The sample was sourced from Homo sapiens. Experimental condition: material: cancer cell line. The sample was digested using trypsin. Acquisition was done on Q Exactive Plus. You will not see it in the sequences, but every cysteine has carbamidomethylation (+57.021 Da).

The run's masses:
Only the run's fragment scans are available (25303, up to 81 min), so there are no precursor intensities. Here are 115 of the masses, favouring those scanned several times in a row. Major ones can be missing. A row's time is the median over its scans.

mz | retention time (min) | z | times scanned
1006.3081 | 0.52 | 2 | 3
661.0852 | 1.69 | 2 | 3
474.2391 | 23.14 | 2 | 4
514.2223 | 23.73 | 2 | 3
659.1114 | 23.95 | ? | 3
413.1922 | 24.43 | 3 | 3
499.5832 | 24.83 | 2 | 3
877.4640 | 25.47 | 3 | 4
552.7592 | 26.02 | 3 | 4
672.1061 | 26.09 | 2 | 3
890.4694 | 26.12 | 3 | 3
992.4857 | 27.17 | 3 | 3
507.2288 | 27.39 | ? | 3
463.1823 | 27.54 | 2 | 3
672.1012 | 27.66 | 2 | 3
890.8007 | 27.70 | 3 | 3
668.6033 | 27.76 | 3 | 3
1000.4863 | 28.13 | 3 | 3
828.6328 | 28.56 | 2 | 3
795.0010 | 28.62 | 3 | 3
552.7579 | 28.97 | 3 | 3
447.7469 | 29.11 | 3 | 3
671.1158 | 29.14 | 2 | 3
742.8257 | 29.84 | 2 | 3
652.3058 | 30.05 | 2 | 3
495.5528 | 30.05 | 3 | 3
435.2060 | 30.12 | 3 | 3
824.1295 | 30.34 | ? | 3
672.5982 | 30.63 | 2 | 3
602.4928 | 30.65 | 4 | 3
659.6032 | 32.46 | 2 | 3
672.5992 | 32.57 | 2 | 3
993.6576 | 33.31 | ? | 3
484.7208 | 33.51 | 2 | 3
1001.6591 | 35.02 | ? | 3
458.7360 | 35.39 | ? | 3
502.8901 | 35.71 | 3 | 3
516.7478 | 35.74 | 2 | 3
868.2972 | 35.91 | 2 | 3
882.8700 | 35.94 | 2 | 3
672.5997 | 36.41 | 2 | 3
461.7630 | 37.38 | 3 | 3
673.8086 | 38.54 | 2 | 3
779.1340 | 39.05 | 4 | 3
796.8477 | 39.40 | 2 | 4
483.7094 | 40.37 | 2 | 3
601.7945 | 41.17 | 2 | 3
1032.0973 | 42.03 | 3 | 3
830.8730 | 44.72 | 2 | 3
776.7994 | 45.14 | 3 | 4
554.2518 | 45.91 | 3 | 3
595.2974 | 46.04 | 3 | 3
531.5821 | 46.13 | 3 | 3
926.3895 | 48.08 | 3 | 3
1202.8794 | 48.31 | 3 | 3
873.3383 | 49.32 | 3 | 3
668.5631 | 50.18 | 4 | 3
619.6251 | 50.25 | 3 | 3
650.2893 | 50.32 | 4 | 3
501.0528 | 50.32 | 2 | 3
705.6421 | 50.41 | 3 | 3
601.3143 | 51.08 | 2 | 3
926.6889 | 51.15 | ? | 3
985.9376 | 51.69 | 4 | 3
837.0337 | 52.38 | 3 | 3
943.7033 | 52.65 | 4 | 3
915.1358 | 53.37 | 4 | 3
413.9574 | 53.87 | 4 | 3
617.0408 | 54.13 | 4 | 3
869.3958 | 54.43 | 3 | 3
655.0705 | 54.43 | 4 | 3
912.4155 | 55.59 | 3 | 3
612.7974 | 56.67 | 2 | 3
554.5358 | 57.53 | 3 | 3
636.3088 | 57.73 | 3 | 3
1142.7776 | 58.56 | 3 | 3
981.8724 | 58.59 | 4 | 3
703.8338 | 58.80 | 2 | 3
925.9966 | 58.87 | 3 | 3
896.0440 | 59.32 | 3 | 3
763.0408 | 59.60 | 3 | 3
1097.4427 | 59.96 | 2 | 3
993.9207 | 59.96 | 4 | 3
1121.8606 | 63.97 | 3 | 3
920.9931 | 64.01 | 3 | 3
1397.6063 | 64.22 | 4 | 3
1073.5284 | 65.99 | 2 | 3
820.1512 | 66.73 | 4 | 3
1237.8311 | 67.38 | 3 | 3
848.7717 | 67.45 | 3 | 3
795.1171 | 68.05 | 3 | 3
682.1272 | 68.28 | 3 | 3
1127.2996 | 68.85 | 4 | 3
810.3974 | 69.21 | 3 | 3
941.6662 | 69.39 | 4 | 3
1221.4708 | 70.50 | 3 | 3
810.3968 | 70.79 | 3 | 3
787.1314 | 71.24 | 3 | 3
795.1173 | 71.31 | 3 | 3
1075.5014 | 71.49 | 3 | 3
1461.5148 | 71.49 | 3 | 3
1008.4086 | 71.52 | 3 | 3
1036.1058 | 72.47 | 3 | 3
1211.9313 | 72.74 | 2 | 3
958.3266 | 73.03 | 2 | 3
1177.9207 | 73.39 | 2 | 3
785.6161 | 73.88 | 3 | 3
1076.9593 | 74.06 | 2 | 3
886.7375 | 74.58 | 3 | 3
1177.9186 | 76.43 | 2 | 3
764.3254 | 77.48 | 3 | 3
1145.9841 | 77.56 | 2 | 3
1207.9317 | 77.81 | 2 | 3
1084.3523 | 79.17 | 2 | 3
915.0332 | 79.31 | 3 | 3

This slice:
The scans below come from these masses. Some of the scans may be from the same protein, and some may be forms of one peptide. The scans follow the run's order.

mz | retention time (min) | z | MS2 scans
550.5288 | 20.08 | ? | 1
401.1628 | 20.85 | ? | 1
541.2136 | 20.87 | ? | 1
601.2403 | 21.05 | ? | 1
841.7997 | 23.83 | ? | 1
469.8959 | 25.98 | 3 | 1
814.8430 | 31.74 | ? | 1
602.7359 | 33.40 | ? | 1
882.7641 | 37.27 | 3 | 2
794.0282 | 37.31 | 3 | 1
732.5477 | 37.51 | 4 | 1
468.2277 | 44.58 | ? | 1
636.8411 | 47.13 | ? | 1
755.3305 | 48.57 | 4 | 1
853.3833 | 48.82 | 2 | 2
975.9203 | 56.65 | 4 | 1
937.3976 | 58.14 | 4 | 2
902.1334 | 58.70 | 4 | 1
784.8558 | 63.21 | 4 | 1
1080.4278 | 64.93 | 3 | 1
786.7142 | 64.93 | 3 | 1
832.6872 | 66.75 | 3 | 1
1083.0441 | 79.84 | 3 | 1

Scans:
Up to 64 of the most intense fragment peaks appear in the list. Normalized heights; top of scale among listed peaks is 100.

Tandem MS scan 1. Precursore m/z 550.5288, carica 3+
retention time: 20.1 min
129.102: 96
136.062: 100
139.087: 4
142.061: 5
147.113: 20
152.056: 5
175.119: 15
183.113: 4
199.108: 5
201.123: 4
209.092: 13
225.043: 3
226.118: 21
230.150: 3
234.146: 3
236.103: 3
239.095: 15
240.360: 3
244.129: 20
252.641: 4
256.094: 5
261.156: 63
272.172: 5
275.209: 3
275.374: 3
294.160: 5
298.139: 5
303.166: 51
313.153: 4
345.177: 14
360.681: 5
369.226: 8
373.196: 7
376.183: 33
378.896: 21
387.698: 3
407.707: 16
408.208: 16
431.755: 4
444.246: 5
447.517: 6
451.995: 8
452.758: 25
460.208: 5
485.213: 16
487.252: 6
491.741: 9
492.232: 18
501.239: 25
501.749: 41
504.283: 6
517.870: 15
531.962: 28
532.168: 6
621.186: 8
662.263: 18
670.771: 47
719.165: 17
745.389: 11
Assignments:
129.102: y1-H2O
147.113: y1
201.123: a2
244.129: y2-NH3
252.641: y4++
261.156: y2
294.160: y5-H2O++
298.139: b3-H3PO4
303.166: y5++
345.177: int. DTK
360.681: y6++
376.183: y3
487.252: y4-NH3
504.283: y4
517.870: p-H3PO4+++
Assignment: LDS[Phospho]HS[Phospho]DDDTKDNK (prob. 95%)
From: Centrosome-associated protein 350 (CEP350, Q5VT06)

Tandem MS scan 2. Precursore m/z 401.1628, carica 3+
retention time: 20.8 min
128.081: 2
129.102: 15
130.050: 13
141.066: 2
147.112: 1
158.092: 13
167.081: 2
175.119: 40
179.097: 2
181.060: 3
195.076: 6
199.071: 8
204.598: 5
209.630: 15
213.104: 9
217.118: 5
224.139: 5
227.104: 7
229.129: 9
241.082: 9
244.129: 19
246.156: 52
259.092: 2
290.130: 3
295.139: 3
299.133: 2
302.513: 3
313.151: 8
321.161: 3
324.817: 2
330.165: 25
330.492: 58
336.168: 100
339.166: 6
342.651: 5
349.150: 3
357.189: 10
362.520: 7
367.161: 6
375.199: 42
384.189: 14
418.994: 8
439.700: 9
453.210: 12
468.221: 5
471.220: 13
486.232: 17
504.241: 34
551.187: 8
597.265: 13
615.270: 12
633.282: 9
Assignments:
158.092: y1-NH3
175.119: y1
179.097: y3-H2O++
227.104: b2-NH3
229.129: y2-NH3
241.082: int. EE-H2O
244.129: b2
246.156: y2
259.092: int. EE
313.151: b3-H3PO4
357.189: y3-H2O
375.199: y3
384.189: b4-H3PO4
471.220: b5-H3PO4
486.232: y4-H2O
504.241: y4
551.187: b5-H2O
615.270: y5-H2O
633.282: y5
Assignment: KDS[Phospho]ASEEEAR (prob. 75%); KDSAS[Phospho]EEEAR (prob. 25%)
Localization is not certain.
From: Cell growth-regulating nucleolar protein (LYAR, Q9NX58)

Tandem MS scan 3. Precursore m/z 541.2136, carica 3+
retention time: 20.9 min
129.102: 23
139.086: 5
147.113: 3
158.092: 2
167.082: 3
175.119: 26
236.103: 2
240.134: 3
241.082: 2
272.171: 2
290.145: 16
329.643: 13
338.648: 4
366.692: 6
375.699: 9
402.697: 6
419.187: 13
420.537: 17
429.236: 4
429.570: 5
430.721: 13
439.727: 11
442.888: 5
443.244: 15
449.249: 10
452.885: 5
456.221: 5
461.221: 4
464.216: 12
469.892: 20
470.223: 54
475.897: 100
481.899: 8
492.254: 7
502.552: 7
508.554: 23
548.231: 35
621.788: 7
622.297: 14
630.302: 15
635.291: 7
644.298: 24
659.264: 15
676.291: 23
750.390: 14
Assignments:
158.092: y1-NH3
167.082: b2-H3PO4
175.119: y1
290.145: y2
329.643: y5-H2O++
338.648: y5++
402.697: y6++
419.187: y3
508.554: p-H3PO4+++
548.231: y4
630.302: y10-H3PO4++
659.264: y5-NH3
676.291: y5
Assignment: S[Phospho]PS[Phospho]RTEKQEEDR (prob. 60%); S[Phospho]PSRT[Phospho]EKQEEDR (prob. 35%)
Localization is not certain.
From: CapZ-interacting protein (RCSD1, Q6JBY9)

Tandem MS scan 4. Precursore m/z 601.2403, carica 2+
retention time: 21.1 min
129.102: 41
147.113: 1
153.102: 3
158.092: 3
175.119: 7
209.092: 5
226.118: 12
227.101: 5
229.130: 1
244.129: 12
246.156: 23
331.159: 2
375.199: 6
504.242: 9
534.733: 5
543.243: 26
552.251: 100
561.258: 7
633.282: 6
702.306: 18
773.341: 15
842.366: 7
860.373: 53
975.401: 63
Assignments:
158.092: y1-NH3
175.119: y1
226.118: b2-H2O
227.101: b2-NH3
229.130: y2-NH3
244.129: b2
246.156: y2
331.159: b3
375.199: y3
504.242: y4
552.251: p-H3PO4++
633.282: y5
702.306: y6-H3PO4
773.341: y7-H3PO4
860.373: y8-H3PO4
975.401: y9-H3PO4
Assignment: KDSAS[Phospho]EEEAR (prob. 99%)
From: Cell growth-regulating nucleolar protein (LYAR, Q9NX58)

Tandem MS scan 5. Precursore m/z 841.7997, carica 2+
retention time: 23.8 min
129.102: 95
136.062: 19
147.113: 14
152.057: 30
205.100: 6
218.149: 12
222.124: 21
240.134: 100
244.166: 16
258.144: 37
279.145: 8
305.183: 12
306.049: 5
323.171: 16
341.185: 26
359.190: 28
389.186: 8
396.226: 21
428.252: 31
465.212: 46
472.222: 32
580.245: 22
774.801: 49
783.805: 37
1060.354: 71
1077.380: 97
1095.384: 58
Assignments:
129.102: y1-H2O
147.113: y1
218.149: y2
240.134: b2-H2O
258.144: b2
305.183: y3
341.185: b3-H2O
359.190: b3
465.212: y4
472.222: b4-H2O
580.245: y5
1095.384: y10-H3PO4
Assignment: EKTMSS[Phospho]DDEDCSAK (prob. 75%); EKTMS[Phospho]SDDEDCSAK (prob. 25%)
Localization is not certain.
From: Integrator complex subunit 10 (INTS10, Q9NVR2)

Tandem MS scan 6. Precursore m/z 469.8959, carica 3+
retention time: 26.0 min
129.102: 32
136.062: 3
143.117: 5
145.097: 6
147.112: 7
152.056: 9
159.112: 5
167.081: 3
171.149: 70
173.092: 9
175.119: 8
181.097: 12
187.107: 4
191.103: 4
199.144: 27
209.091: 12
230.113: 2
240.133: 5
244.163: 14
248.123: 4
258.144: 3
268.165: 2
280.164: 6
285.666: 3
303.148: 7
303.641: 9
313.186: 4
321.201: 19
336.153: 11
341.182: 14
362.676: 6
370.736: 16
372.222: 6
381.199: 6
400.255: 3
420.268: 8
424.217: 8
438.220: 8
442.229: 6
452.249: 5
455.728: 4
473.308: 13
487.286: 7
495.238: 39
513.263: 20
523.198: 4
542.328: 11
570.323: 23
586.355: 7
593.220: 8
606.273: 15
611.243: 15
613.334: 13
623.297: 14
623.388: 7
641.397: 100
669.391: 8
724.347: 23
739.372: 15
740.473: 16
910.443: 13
Assignments: no assignments
Assignment: unidentified

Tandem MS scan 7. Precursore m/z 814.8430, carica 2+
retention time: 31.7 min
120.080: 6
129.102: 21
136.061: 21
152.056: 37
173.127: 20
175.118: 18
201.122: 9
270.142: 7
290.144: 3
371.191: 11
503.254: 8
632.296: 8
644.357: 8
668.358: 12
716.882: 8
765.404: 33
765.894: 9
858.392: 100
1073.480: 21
Assignments:
173.127: a2
175.118: y1
201.122: b2
270.142: b3-H3PO4
290.144: y2
371.191: b4-H3PO4
503.254: y4
632.296: y5
858.392: y7
1073.480: y9
Assignment: TVS[Phospho]TSSQPEENVDR (prob. 75%); TVSTS[Phospho]SQPEENVDR (prob. 10%); TVST[Phospho]SSQPEENVDR (prob. 10%)
Localization is not certain.
From: Tyrosine-protein kinase ABL2 (ABL2, P42684)

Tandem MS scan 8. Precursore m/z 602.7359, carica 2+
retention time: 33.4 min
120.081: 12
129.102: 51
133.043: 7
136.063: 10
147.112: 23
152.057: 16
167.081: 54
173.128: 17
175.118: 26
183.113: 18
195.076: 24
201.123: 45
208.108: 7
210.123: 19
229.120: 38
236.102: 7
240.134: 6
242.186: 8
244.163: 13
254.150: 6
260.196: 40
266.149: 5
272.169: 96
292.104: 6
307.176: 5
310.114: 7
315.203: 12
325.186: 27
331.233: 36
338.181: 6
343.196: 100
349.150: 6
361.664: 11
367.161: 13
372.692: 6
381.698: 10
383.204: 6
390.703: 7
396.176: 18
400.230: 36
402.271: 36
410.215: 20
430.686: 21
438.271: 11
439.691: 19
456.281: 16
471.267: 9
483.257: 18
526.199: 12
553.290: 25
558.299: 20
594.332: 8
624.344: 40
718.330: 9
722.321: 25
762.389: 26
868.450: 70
Assignments:
175.118: y1
201.123: a2
229.120: b2
272.169: y2
361.664: y6++
396.176: y7-H3PO4++
439.691: y8-H3PO4++
526.199: y4
624.344: y6-H3PO4
722.321: y6
Assignment: LDSS[Phospho]PVSS[Phospho]PR (prob. 85%); LDSS[Phospho]PVS[Phospho]SPR (prob. 15%)
Localization is not certain.
From: Zinc finger C3H1 domain-containing protein (ZFC3H1, O60293)

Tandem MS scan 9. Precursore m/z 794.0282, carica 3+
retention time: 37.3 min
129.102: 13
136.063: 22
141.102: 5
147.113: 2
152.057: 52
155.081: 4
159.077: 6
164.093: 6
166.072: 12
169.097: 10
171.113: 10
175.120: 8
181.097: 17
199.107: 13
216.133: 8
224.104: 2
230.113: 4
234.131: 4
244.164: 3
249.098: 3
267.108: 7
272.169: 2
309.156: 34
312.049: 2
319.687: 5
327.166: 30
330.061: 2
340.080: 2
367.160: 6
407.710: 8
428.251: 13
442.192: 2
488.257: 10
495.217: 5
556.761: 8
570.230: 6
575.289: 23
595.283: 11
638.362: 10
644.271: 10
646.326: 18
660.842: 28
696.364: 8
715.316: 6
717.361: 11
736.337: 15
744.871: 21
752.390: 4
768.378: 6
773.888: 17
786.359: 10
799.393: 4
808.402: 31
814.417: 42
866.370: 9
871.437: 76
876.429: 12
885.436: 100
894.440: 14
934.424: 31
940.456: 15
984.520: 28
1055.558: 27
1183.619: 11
Assignments:
141.102: int. AP-CO
155.081: int. PG
159.077: a2
169.097: int. AP
171.113: int. LG
175.120: y1
181.097: int. PT-H2O
199.107: int. PT
230.113: int. TQ
249.098: int. EH-H2O
267.108: int. EH
309.156: int. PTQ-H2O
327.166: int. PTQ
367.160: b4-H2O
407.710: y9++
488.257: y5
495.217: b5-H2O
575.289: y6
646.326: y7
660.842: y14++
717.361: y8
773.888: y16++
808.402: y17-H3PO4++
814.417: y9
871.437: y10
885.436: y19-H3PO4++
934.424: y19++
984.520: y11
1055.558: y12
1183.619: y13
Assignment: DAPTQPGS[Phospho]PEHQALGPAASGAQGR (prob. 99%)
From: Dendrin (DDN, O94850)

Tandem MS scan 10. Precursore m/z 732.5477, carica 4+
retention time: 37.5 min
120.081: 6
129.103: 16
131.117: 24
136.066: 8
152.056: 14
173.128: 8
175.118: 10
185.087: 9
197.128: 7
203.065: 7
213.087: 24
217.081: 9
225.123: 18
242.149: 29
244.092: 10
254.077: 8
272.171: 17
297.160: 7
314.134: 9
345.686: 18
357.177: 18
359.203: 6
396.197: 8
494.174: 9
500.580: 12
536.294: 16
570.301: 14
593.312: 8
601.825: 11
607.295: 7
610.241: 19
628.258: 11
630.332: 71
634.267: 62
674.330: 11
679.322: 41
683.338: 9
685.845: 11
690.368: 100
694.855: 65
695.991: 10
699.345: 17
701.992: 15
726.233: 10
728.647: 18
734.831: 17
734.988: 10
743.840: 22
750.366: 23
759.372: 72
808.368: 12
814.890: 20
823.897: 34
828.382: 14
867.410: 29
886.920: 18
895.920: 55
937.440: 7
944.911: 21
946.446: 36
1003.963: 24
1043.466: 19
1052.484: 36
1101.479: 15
Assignments:
175.118: y1
203.065: int. SD
213.087: int. DP
217.081: int. DT
225.123: b2-NH3
242.149: b2
244.092: int. QD
272.171: y2
297.160: y5++
314.134: int. PDT
345.686: y6++
357.177: b3
359.203: y3
593.312: y5
601.825: y11-H3PO4++
607.295: y10++
628.258: b6-H3PO4
630.332: y12-H3PO4++
679.322: y12++
690.368: y6
694.855: y13-H3PO4++
726.233: b6
734.831: y13-H2O++
743.840: y13++
759.372: y14-H3PO4++
808.368: y14++
823.897: y15-H3PO4++
867.410: y16-H3PO4++
895.920: y17-H3PO4++
944.911: y17++
946.446: y18-H3PO4++
1003.963: y19-H3PO4++
1052.484: y20-H3PO4++
1101.479: y20++
Assignment: LQDS[Phospho]SDPDTGSEEEGSSRLS[Phospho]PPHSPR (prob. 40%); LQDSS[Phospho]DPDTGSEEEGSSRLS[Phospho]PPHSPR (prob. 25%); LQDS[Phospho]SDPDTGSEEEGSS[Phospho]RLSPPHSPR (prob. 15%); LQDSS[Phospho]DPDTGSEEEGSS[Phospho]RLSPPHSPR (prob. 10%)
Localization is not certain.
From: Rho guanine nucleotide exchange factor 2 (ARHGEF2, Q92974)

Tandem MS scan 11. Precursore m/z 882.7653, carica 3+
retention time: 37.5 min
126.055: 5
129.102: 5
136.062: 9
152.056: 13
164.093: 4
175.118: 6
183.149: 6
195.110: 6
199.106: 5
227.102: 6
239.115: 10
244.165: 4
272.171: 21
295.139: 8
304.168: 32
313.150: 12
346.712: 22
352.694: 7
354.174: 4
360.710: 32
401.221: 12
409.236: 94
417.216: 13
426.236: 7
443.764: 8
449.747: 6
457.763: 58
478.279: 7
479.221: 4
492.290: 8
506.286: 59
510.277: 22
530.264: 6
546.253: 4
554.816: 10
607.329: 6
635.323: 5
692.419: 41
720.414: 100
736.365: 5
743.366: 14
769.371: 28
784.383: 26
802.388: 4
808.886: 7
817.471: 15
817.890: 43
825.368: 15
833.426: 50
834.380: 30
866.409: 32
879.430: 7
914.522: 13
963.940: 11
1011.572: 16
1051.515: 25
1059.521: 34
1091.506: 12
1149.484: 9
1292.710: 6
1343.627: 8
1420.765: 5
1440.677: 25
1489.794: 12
Assignments:
175.118: y1
199.106: int. PT
227.102: int. PE
272.171: y2
295.139: int. PSQ-H2O
304.168: b6++
313.150: int. PSQ
354.174: int. PGAQ
360.710: b7++
417.216: y7++
457.763: b9++
506.286: y4
510.277: b5
530.264: y9++
554.816: b11++
607.329: b6
635.323: y5
692.419: a7
720.414: b7
769.371: y14-H3PO4++
817.471: b8
833.426: y7
914.522: b9
963.940: y17++
1011.572: b10
1059.521: y9
1292.710: b13
1343.627: y12-H3PO4
1420.765: b14
1440.677: y13-H3PO4
1489.794: b15-H3PO4
Assignment: RPGAQPLPPPPPSQS[Phospho]PEPTEPHPR (prob. 99%)
From: Methyl-CpG-binding domain protein 1 (MBD1, Q9UIS9)

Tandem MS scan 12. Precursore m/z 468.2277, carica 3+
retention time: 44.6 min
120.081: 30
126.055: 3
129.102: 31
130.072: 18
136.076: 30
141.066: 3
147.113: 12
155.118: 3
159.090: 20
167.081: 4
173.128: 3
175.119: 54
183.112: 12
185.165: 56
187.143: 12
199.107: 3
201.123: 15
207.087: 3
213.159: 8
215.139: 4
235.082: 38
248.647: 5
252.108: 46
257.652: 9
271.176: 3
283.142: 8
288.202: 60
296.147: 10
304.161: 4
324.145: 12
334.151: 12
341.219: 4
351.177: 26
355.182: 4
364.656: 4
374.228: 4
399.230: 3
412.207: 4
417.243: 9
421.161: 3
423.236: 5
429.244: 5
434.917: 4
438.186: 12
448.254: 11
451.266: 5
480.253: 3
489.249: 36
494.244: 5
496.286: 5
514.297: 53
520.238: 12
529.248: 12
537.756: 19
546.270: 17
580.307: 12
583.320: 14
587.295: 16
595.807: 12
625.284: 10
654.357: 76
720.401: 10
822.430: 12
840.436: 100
Assignments:
159.090: immonium W
175.119: y1
185.165: a2
213.159: b2
248.647: y4-H2O++
252.108: int. NH
257.652: y4++
271.176: y2-NH3
288.202: y2
296.147: int. HW-CO
324.145: int. HW
351.177: int. VNH
399.230: y3-H2O
417.243: y3
438.186: int. NHW
489.249: y8-H3PO4++
496.286: y4-H2O
514.297: y4
546.270: y9-H3PO4++
583.320: y5-H3PO4
595.807: y10-H3PO4++
654.357: y6-H3PO4
840.436: y7-H3PO4
Assignment: IVNHWAS[Phospho]PELR at M+1 (prob. 90%)
From: Protein transport protein Sec16A (SEC16A, O15027)

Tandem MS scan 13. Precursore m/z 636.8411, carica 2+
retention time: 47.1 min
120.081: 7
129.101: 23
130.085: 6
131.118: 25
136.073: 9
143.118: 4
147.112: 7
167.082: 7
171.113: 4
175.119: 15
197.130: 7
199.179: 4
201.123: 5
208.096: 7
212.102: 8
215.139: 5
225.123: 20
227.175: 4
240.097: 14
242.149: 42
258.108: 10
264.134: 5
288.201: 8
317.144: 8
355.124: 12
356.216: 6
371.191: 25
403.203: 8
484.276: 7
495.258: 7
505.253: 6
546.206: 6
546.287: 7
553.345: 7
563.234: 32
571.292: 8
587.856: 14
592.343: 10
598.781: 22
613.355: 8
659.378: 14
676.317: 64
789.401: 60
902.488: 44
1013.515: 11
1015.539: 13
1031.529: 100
Assignments:
175.119: y1
199.179: int. LL-CO
225.123: b2-NH3
227.175: int. LL
240.097: int. QE-H2O
242.149: b2
258.108: int. QE
356.216: int. ELL
371.191: b3
403.203: y3
484.276: b4
546.206: y4-NH3
563.234: y4
571.292: y9-H2O++
676.317: y5
789.401: y6
902.488: y7
1013.515: y8-H2O
1031.529: y8
Assignment: LQELLLCNNR (prob. 99%)
From: Geranylgeranyl transferase type-2 subunit alpha (RABGGTA, Q92696)

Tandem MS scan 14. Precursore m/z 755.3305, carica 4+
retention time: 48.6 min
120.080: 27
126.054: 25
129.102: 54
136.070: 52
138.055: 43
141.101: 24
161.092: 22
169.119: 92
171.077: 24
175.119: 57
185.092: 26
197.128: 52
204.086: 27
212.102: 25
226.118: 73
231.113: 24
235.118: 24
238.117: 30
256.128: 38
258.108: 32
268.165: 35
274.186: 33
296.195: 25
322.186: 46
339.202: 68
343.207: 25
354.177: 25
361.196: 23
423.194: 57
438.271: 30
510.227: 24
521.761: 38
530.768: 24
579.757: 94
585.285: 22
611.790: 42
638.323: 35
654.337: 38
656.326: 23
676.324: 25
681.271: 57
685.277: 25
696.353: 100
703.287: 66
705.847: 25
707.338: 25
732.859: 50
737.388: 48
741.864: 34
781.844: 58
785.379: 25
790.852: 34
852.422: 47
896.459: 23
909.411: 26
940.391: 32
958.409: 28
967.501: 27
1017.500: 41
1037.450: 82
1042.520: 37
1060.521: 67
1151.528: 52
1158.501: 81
Assignments:
161.092: a2
171.077: b2-H2O
175.119: y1
238.117: int. PAS-H2O
256.128: int. PAS
258.108: int. ADA
296.195: int. PVV
354.177: int. PQQ
361.196: y2
530.768: y9-H3PO4++
579.757: y9++
685.277: b7-H2O
696.353: y5
703.287: b7
790.852: y13-H3PO4++
940.391: b10-H2O
958.409: b10
1037.450: b11-H2O
1060.521: y9-H3PO4
1158.501: y9
Assignment: TSADAQEPASPVVSPQQS[Phospho]PPTS[Phospho]PHTWR (prob. 60%); TSADAQEPASPVVS[Phospho]PQQSPPTS[Phospho]PHTWR (prob. 15%); TSADAQEPASPVVSPQQS[Phospho]PPT[Phospho]SPHTWR (prob. 10%); another sequence or form (prob. 15%)
Localization is not certain.
From: RalBP1-associated Eps domain-containing protein 1 (REPS1, Q96D71)

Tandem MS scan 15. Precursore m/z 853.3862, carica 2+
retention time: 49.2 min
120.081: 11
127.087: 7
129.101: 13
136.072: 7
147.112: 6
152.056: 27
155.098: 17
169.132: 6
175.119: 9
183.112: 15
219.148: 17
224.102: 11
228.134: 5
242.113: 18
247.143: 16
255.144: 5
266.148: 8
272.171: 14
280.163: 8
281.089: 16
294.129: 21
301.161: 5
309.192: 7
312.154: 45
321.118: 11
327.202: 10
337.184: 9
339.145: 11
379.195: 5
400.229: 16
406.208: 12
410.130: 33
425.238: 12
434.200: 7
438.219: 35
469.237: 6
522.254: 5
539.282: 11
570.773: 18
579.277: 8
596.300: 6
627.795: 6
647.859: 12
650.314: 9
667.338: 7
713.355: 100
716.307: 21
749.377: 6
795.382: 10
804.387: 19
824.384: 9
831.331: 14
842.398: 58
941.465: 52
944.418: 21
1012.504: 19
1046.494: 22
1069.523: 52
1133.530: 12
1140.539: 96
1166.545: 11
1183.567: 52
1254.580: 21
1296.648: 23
Assignments:
175.119: y1
183.112: b2-H3PO4
228.134: int. LN
255.144: y2-NH3
272.171: y2
281.089: b2
312.154: b3-H3PO4
400.229: y4
410.130: b3
425.238: b4-H3PO4
539.282: b5-H3PO4
596.300: b6-H3PO4
667.338: b7-H3PO4
713.355: y7
824.384: y8-H2O
842.398: y8
941.465: y9
1012.504: y10
1069.523: y11
1166.545: y12-NH3
1183.567: y12
1296.648: y13
Assignment: S[Phospho]LELNGAVEPSEGAPR (prob. 90%)
From: Striatin-4 (STRN4, Q9NRL3)

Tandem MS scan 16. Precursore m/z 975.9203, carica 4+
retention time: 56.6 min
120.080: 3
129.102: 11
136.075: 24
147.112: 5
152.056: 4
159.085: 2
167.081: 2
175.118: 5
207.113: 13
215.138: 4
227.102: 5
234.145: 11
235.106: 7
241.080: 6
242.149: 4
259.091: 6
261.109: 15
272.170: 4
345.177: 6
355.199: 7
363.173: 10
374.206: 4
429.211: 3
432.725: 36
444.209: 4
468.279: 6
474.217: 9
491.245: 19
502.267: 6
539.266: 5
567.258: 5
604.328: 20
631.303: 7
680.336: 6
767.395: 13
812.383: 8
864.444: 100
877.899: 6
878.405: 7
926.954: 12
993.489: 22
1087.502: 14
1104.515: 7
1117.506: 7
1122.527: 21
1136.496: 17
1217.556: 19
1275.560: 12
Assignments:
120.080: immonium F
129.102: y1-H2O
136.075: immonium Y
147.112: y1
207.113: a2
227.102: int. PE
234.145: y2
235.106: b2
241.080: int. EE-H2O
242.149: int. LQ
259.091: int. EE
345.177: y3-H2O
355.199: int. PEK
374.206: int. PYL
432.725: y7++
468.279: int. LPEK
474.217: y4-NH3
491.245: y4
502.267: int. PYLQ
567.258: b5
604.328: y5
631.303: int. PYLQE
680.336: b6
767.395: y6
864.444: y7
993.489: y8
1104.515: y9-H2O
1122.527: y9
1275.560: b22-H3PO4++
Assignment: YAQGFLPEKLPQQDHTTT[Phospho]TDS[Phospho]EMEEPYLQESK (prob. 10%); YAQGFLPEKLPQQDHTT[Phospho]TTDS[Phospho]EMEEPYLQESK (prob. 10%); YAQGFLPEKLPQQDHT[Phospho]TTTDS[Phospho]EMEEPYLQESK (prob. 10%); YAQGFLPEKLPQQDHTTTT[Phospho]DS[Phospho]EMEEPYLQESK (prob. 10%); another sequence or form (prob. 60%)
Localization is not certain.
From: Polyhomeotic-like protein 2 (PHC2, Q8IXK0), if the peptide is right

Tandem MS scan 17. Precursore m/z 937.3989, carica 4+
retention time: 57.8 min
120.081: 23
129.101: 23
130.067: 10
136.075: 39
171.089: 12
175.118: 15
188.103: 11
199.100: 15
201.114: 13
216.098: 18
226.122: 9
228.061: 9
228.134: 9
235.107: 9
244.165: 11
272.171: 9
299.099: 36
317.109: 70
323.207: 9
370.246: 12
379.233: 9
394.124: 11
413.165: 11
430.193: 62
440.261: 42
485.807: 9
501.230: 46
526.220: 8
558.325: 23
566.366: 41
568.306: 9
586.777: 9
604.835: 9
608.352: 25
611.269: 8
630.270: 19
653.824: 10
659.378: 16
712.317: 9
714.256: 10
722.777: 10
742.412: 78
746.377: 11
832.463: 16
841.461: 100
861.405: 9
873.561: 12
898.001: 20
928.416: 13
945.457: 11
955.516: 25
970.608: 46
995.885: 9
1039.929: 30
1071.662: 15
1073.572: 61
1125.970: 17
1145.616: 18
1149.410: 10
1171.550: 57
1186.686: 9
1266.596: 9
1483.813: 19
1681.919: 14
Assignments:
120.081: b2-H2O++
129.101: y1-H2O
136.075: immonium Y
244.165: y2
323.207: int. PPK
370.246: b3
394.124: int. DDY
413.165: int. PAED
485.807: y9++
566.366: y5
568.306: b5-H3PO4
611.269: int. PTPAED
742.412: y14++
832.463: y16-H2O++
841.461: y16++
873.561: y8
898.001: y17++
955.516: y18++
970.608: y9
1071.662: y10
1186.686: y11
1483.813: y14
1681.919: y16
Assignment: KQLS[Phospho]ES[Phospho]S[Phospho]DDDYDDVDIPTPAEDTPPPLPPKPK (prob. 35%); KQLS[Phospho]ES[Phospho]SDDDY[Phospho]DDVDIPTPAEDTPPPLPPKPK (prob. 20%); KQLS[Phospho]ESS[Phospho]DDDY[Phospho]DDVDIPTPAEDTPPPLPPKPK (prob. 20%); KQLSES[Phospho]S[Phospho]DDDY[Phospho]DDVDIPTPAEDTPPPLPPKPK (prob. 10%); another sequence or form (prob. 15%)
Localization is not certain.
From: Mitogen-activated protein kinase kinase kinase kinase 1 (MAP4K1, Q92918)

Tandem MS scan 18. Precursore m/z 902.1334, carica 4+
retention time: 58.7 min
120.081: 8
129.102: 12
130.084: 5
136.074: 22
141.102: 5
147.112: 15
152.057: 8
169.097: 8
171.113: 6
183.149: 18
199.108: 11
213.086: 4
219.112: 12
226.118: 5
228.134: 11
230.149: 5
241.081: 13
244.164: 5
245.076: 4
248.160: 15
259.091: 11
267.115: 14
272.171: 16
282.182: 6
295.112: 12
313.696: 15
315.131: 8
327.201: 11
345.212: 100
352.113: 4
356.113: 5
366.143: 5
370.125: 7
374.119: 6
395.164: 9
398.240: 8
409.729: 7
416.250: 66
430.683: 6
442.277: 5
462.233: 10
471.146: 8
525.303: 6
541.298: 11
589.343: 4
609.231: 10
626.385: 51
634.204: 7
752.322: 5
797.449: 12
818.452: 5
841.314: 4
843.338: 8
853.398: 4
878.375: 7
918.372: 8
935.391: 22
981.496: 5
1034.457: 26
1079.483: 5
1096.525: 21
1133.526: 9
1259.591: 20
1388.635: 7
Assignments:
129.102: y1-H2O
130.084: y1-NH3
136.074: immonium Y
141.102: int. AP-CO
147.112: y1
169.097: int. AP
171.113: int. PT-CO
199.108: int. PT
228.134: int. VQ
230.149: y2-H2O
241.081: int. EE-H2O
245.076: int. ED
248.160: y2
259.091: int. EE
267.115: a2
282.182: int. PIA
295.112: b2
313.696: y6++
315.131: int. AEN
327.201: y3-H2O
345.212: y3
366.143: b3
374.119: int. EED
398.240: y4-H2O
416.250: y4
525.303: int. PTAGVV
609.231: b5
626.385: y6
797.449: y8
878.375: b8
918.372: b9-NH3
935.391: b9
981.496: y10-H3PO4
1034.457: b10
1079.483: y10
1096.525: y11-H3PO4
1133.526: b11
1259.591: y12-H3PO4
1388.635: y13-H3PO4
Assignment: YMAENPTAGVVQEEEEDNLEYDS[Phospho]DGNPIAPTK (prob. 99%)
From: ATP-dependent RNA helicase DDX42 (DDX42, Q86XP3)

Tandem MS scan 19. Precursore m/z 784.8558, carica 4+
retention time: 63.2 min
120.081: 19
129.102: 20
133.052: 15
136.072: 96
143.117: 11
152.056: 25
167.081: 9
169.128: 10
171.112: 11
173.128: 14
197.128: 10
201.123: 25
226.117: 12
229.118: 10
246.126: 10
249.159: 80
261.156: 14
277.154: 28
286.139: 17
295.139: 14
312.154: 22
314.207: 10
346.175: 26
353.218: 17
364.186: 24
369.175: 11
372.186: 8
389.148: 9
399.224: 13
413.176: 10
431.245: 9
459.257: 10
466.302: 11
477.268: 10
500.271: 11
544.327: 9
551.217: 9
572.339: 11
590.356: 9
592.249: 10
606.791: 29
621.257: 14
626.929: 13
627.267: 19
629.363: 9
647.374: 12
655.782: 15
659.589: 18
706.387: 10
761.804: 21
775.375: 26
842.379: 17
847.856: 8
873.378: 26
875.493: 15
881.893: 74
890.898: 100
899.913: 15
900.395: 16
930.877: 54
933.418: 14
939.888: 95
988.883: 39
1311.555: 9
Assignments:
129.102: y1-H2O
249.159: a2
261.156: y2
277.154: b2
286.139: int. GID
314.207: int. SLL
346.175: b3-H2O
364.186: b3
372.186: y3-H2O
399.224: int. LGID
413.176: int. PSNN
459.257: b4-H2O
477.268: b4
572.339: b5-H2O
590.356: b5
606.791: y10-H3PO4++
629.363: b6-H2O
647.374: b6
655.782: y10++
659.589: y16+++
775.375: y6
847.856: y14-H3PO4++
875.493: b8
939.888: y16-H3PO4++
988.883: y16++
Assignment: LYSLLGIDLTAPSNNSS[Phospho]PRDS[Phospho]PCKENK (prob. 75%); LYSLLGIDLTAPSNNS[Phospho]SPRDS[Phospho]PCKENK (prob. 10%); another sequence or form (prob. 15%)
Localization is not certain.
From: Protein strawberry notch homolog 1 (SBNO1, A3KN83)

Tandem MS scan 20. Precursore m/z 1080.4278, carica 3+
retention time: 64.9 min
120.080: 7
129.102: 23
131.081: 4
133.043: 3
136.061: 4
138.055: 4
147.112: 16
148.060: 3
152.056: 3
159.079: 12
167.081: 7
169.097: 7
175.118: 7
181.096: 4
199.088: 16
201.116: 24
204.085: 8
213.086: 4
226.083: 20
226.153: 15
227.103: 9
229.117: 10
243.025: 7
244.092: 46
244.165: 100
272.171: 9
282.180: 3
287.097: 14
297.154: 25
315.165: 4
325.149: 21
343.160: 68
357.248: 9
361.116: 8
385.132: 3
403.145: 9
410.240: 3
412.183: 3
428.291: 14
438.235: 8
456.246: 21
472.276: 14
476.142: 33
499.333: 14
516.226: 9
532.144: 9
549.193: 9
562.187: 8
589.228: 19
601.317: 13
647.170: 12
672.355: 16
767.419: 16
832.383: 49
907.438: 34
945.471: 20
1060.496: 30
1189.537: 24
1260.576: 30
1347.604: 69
Assignments:
129.102: y1-H2O
133.043: immonium C(cam)
147.112: y1
226.083: b2-H2O
226.153: y2-H2O
227.103: int. PE
229.117: int. DI
244.092: b2
244.165: y2
287.097: int. GND
315.165: a3
325.149: b3-H2O
343.160: b3
357.248: y3
361.116: int. CAE
403.145: int. SAED
438.235: b4-H2O
456.246: b4
472.276: y4
476.142: int. CAED
601.317: y5
672.355: y6
832.383: y7
945.471: y8
1060.496: y9
1189.537: y10
1260.576: y11
1347.604: y12
Assignment: ENVISS[Phospho]S[Phospho]PEDSGMGNDISAEDICAEDIPK (prob. 35%); ENVISSS[Phospho]PEDS[Phospho]GMGNDISAEDICAEDIPK (prob. 30%); ENVIS[Phospho]SS[Phospho]PEDSGMGNDISAEDICAEDIPK (prob. 15%); ENVISS[Phospho]SPEDS[Phospho]GMGNDISAEDICAEDIPK (prob. 10%)
Localization is not certain.
From: Zinc finger and BTB domain-containing protein 11 (ZBTB11, O95625)

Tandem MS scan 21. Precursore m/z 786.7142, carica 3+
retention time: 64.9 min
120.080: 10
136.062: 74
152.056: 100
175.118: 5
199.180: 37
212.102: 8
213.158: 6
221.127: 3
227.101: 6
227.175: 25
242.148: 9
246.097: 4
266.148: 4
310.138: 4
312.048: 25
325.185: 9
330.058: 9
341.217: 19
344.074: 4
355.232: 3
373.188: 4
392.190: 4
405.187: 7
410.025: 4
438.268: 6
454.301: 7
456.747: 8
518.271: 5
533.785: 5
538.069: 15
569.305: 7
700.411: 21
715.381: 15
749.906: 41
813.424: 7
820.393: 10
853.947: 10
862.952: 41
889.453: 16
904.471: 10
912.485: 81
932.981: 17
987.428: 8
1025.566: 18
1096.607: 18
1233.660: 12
Assignments:
175.118: y1
199.180: a2
227.101: int. PE
227.175: b2
242.148: int. LAG
355.232: b4
438.268: b5-H3PO4
456.747: y8++
700.411: y6
749.906: y14-H3PO4++
862.952: y16-H3PO4++
912.485: y8
1025.566: y9
1096.607: y10
1233.660: y11
Assignment: LLAGT[Phospho]PEPS[Phospho]VHALPDALNNLR (prob. 99%)
From: Delta-like protein 3 (DLL3, Q9NYJ7)

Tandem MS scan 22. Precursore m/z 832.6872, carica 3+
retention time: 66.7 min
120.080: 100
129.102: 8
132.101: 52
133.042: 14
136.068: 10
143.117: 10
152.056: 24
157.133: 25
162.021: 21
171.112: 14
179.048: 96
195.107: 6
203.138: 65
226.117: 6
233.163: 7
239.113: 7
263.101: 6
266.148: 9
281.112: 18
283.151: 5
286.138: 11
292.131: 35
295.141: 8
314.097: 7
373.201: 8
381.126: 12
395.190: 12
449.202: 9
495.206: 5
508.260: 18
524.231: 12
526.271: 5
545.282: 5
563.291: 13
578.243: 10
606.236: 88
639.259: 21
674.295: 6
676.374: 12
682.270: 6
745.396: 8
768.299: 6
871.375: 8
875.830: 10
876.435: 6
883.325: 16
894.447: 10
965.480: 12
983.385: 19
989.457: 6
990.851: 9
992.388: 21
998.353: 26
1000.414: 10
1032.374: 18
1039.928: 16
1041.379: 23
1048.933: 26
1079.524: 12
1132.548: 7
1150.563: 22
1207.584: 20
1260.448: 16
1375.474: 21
Assignments:
120.080: immonium F
132.101: y1
143.117: int. VA-CO
171.112: int. VA
203.138: y2
226.117: int. PQ
263.101: int. DF
266.148: int. PPA
283.151: b3-H3PO4
381.126: b3
395.190: int. PPAE
508.260: b5-H3PO4
524.231: int. PPAEE
578.243: a5
606.236: b5
639.259: int. PPAEED
871.375: b8
875.830: b15++
983.385: b9-NH3
990.851: b17++
992.388: b18-H3PO4++
1000.414: b9
1032.374: b18-H2O++
1041.379: b18++
1048.933: b19-H3PO4++
Assignment: GRS[Phospho]PQPPAEEDEDDFDDTLVAI (prob. 90%)
From: Heterogeneous nuclear ribonucleoprotein U-like protein 1 (HNRNPUL1, Q9BUJ2)

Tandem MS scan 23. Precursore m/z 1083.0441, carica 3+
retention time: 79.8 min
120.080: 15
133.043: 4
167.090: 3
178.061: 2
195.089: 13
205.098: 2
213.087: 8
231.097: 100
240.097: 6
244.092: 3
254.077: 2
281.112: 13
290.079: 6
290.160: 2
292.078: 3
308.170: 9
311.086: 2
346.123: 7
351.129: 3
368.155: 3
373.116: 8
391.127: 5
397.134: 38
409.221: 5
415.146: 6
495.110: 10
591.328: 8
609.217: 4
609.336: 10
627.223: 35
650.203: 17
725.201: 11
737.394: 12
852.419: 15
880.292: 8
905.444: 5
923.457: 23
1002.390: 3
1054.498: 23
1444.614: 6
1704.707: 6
Assignments:
133.043: immonium C(cam)
167.090: a2
195.089: b2
213.087: y2-H2O
231.097: y2
244.092: int. QD
290.079: int. CE
290.160: b3-H2O
292.078: int. MC
308.170: b3
346.123: y3
373.116: int. CET-H2O
391.127: int. CET
409.221: b4
415.146: y4-H3PO4
495.110: y4-H2O
591.328: b6-H2O
609.336: b6
627.223: y6-H3PO4
725.201: y6
737.394: b7
852.419: b8
905.444: b9-H2O
923.457: b9
1054.498: b10
1444.614: b13
1704.707: b15
Assignment: GHLTSLQDAMCETMEQQLS[Phospho]S[Phospho]DPDS[Phospho]DPD (prob. 90%)
From: Chaperone Ric-8A (RIC8A, Q9NPQ8)

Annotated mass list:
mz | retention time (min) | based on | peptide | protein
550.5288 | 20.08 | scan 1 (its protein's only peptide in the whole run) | LDS[Phospho]HS[Phospho]DDDTKDNK | CEP350 (rests on one peptide)
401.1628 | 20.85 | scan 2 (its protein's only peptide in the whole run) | KDS[Phospho]ASEEEAR (site uncertain) | LYAR (rests on one peptide)
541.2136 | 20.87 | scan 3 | S[Phospho]PS[Phospho]RTEKQEEDR (site uncertain) | RCSD1
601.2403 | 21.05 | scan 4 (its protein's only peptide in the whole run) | KDSAS[Phospho]EEEAR | LYAR (rests on one peptide)
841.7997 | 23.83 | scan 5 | EKTMSS[Phospho]DDEDCSAK (site uncertain) | INTS10
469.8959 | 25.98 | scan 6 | unlabelled | -
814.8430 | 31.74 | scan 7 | TVS[Phospho]TSSQPEENVDR (site uncertain) | ABL2
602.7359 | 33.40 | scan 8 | LDSS[Phospho]PVSS[Phospho]PR (site uncertain) | ZFC3H1
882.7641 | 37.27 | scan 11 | RPGAQPLPPPPPSQS[Phospho]PEPTEPHPR | MBD1
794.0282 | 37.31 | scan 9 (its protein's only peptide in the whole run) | DAPTQPGS[Phospho]PEHQALGPAASGAQGR | DDN (rests on one peptide)
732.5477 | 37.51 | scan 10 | LQDS[Phospho]SDPDTGSEEEGSSRLS[Phospho]PPHSPR (site uncertain) | ARHGEF2
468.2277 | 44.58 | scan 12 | IVNHWAS[Phospho]PELR at M+1 | SEC16A
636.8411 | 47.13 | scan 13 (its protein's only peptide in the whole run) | LQELLLCNNR | RABGGTA (rests on one peptide)
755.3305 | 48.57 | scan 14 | TSADAQEPASPVVSPQQS[Phospho]PPTS[Phospho]PHTWR (site uncertain) | REPS1
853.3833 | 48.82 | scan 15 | S[Phospho]LELNGAVEPSEGAPR | STRN4
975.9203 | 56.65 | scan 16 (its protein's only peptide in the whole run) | YAQGFLPEKLPQQDHTTT[Phospho]TDS[Phospho]EMEEPYLQESK (only a guess) | PHC2, if the peptide is right (rests on one peptide)
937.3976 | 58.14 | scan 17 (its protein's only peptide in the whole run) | KQLS[Phospho]ES[Phospho]S[Phospho]DDDYDDVDIPTPAEDTPPPLPPKPK (site uncertain) | MAP4K1 (rests on one peptide)
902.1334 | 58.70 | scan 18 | YMAENPTAGVVQEEEEDNLEYDS[Phospho]DGNPIAPTK | DDX42
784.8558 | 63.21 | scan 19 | LYSLLGIDLTAPSNNSS[Phospho]PRDS[Phospho]PCKENK (site uncertain) | SBNO1
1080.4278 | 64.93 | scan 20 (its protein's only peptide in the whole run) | ENVISS[Phospho]S[Phospho]PEDSGMGNDISAEDICAEDIPK (site uncertain) | ZBTB11 (rests on one peptide)
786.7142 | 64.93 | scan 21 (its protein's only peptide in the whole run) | LLAGT[Phospho]PEPS[Phospho]VHALPDALNNLR | DLL3 (rests on one peptide)
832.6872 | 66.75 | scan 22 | GRS[Phospho]PQPPAEEDEDDFDDTLVAI | HNRNPUL1
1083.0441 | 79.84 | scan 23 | GHLTSLQDAMCETMEQQLS[Phospho]S[Phospho]DPDS[Phospho]DPD | RIC8A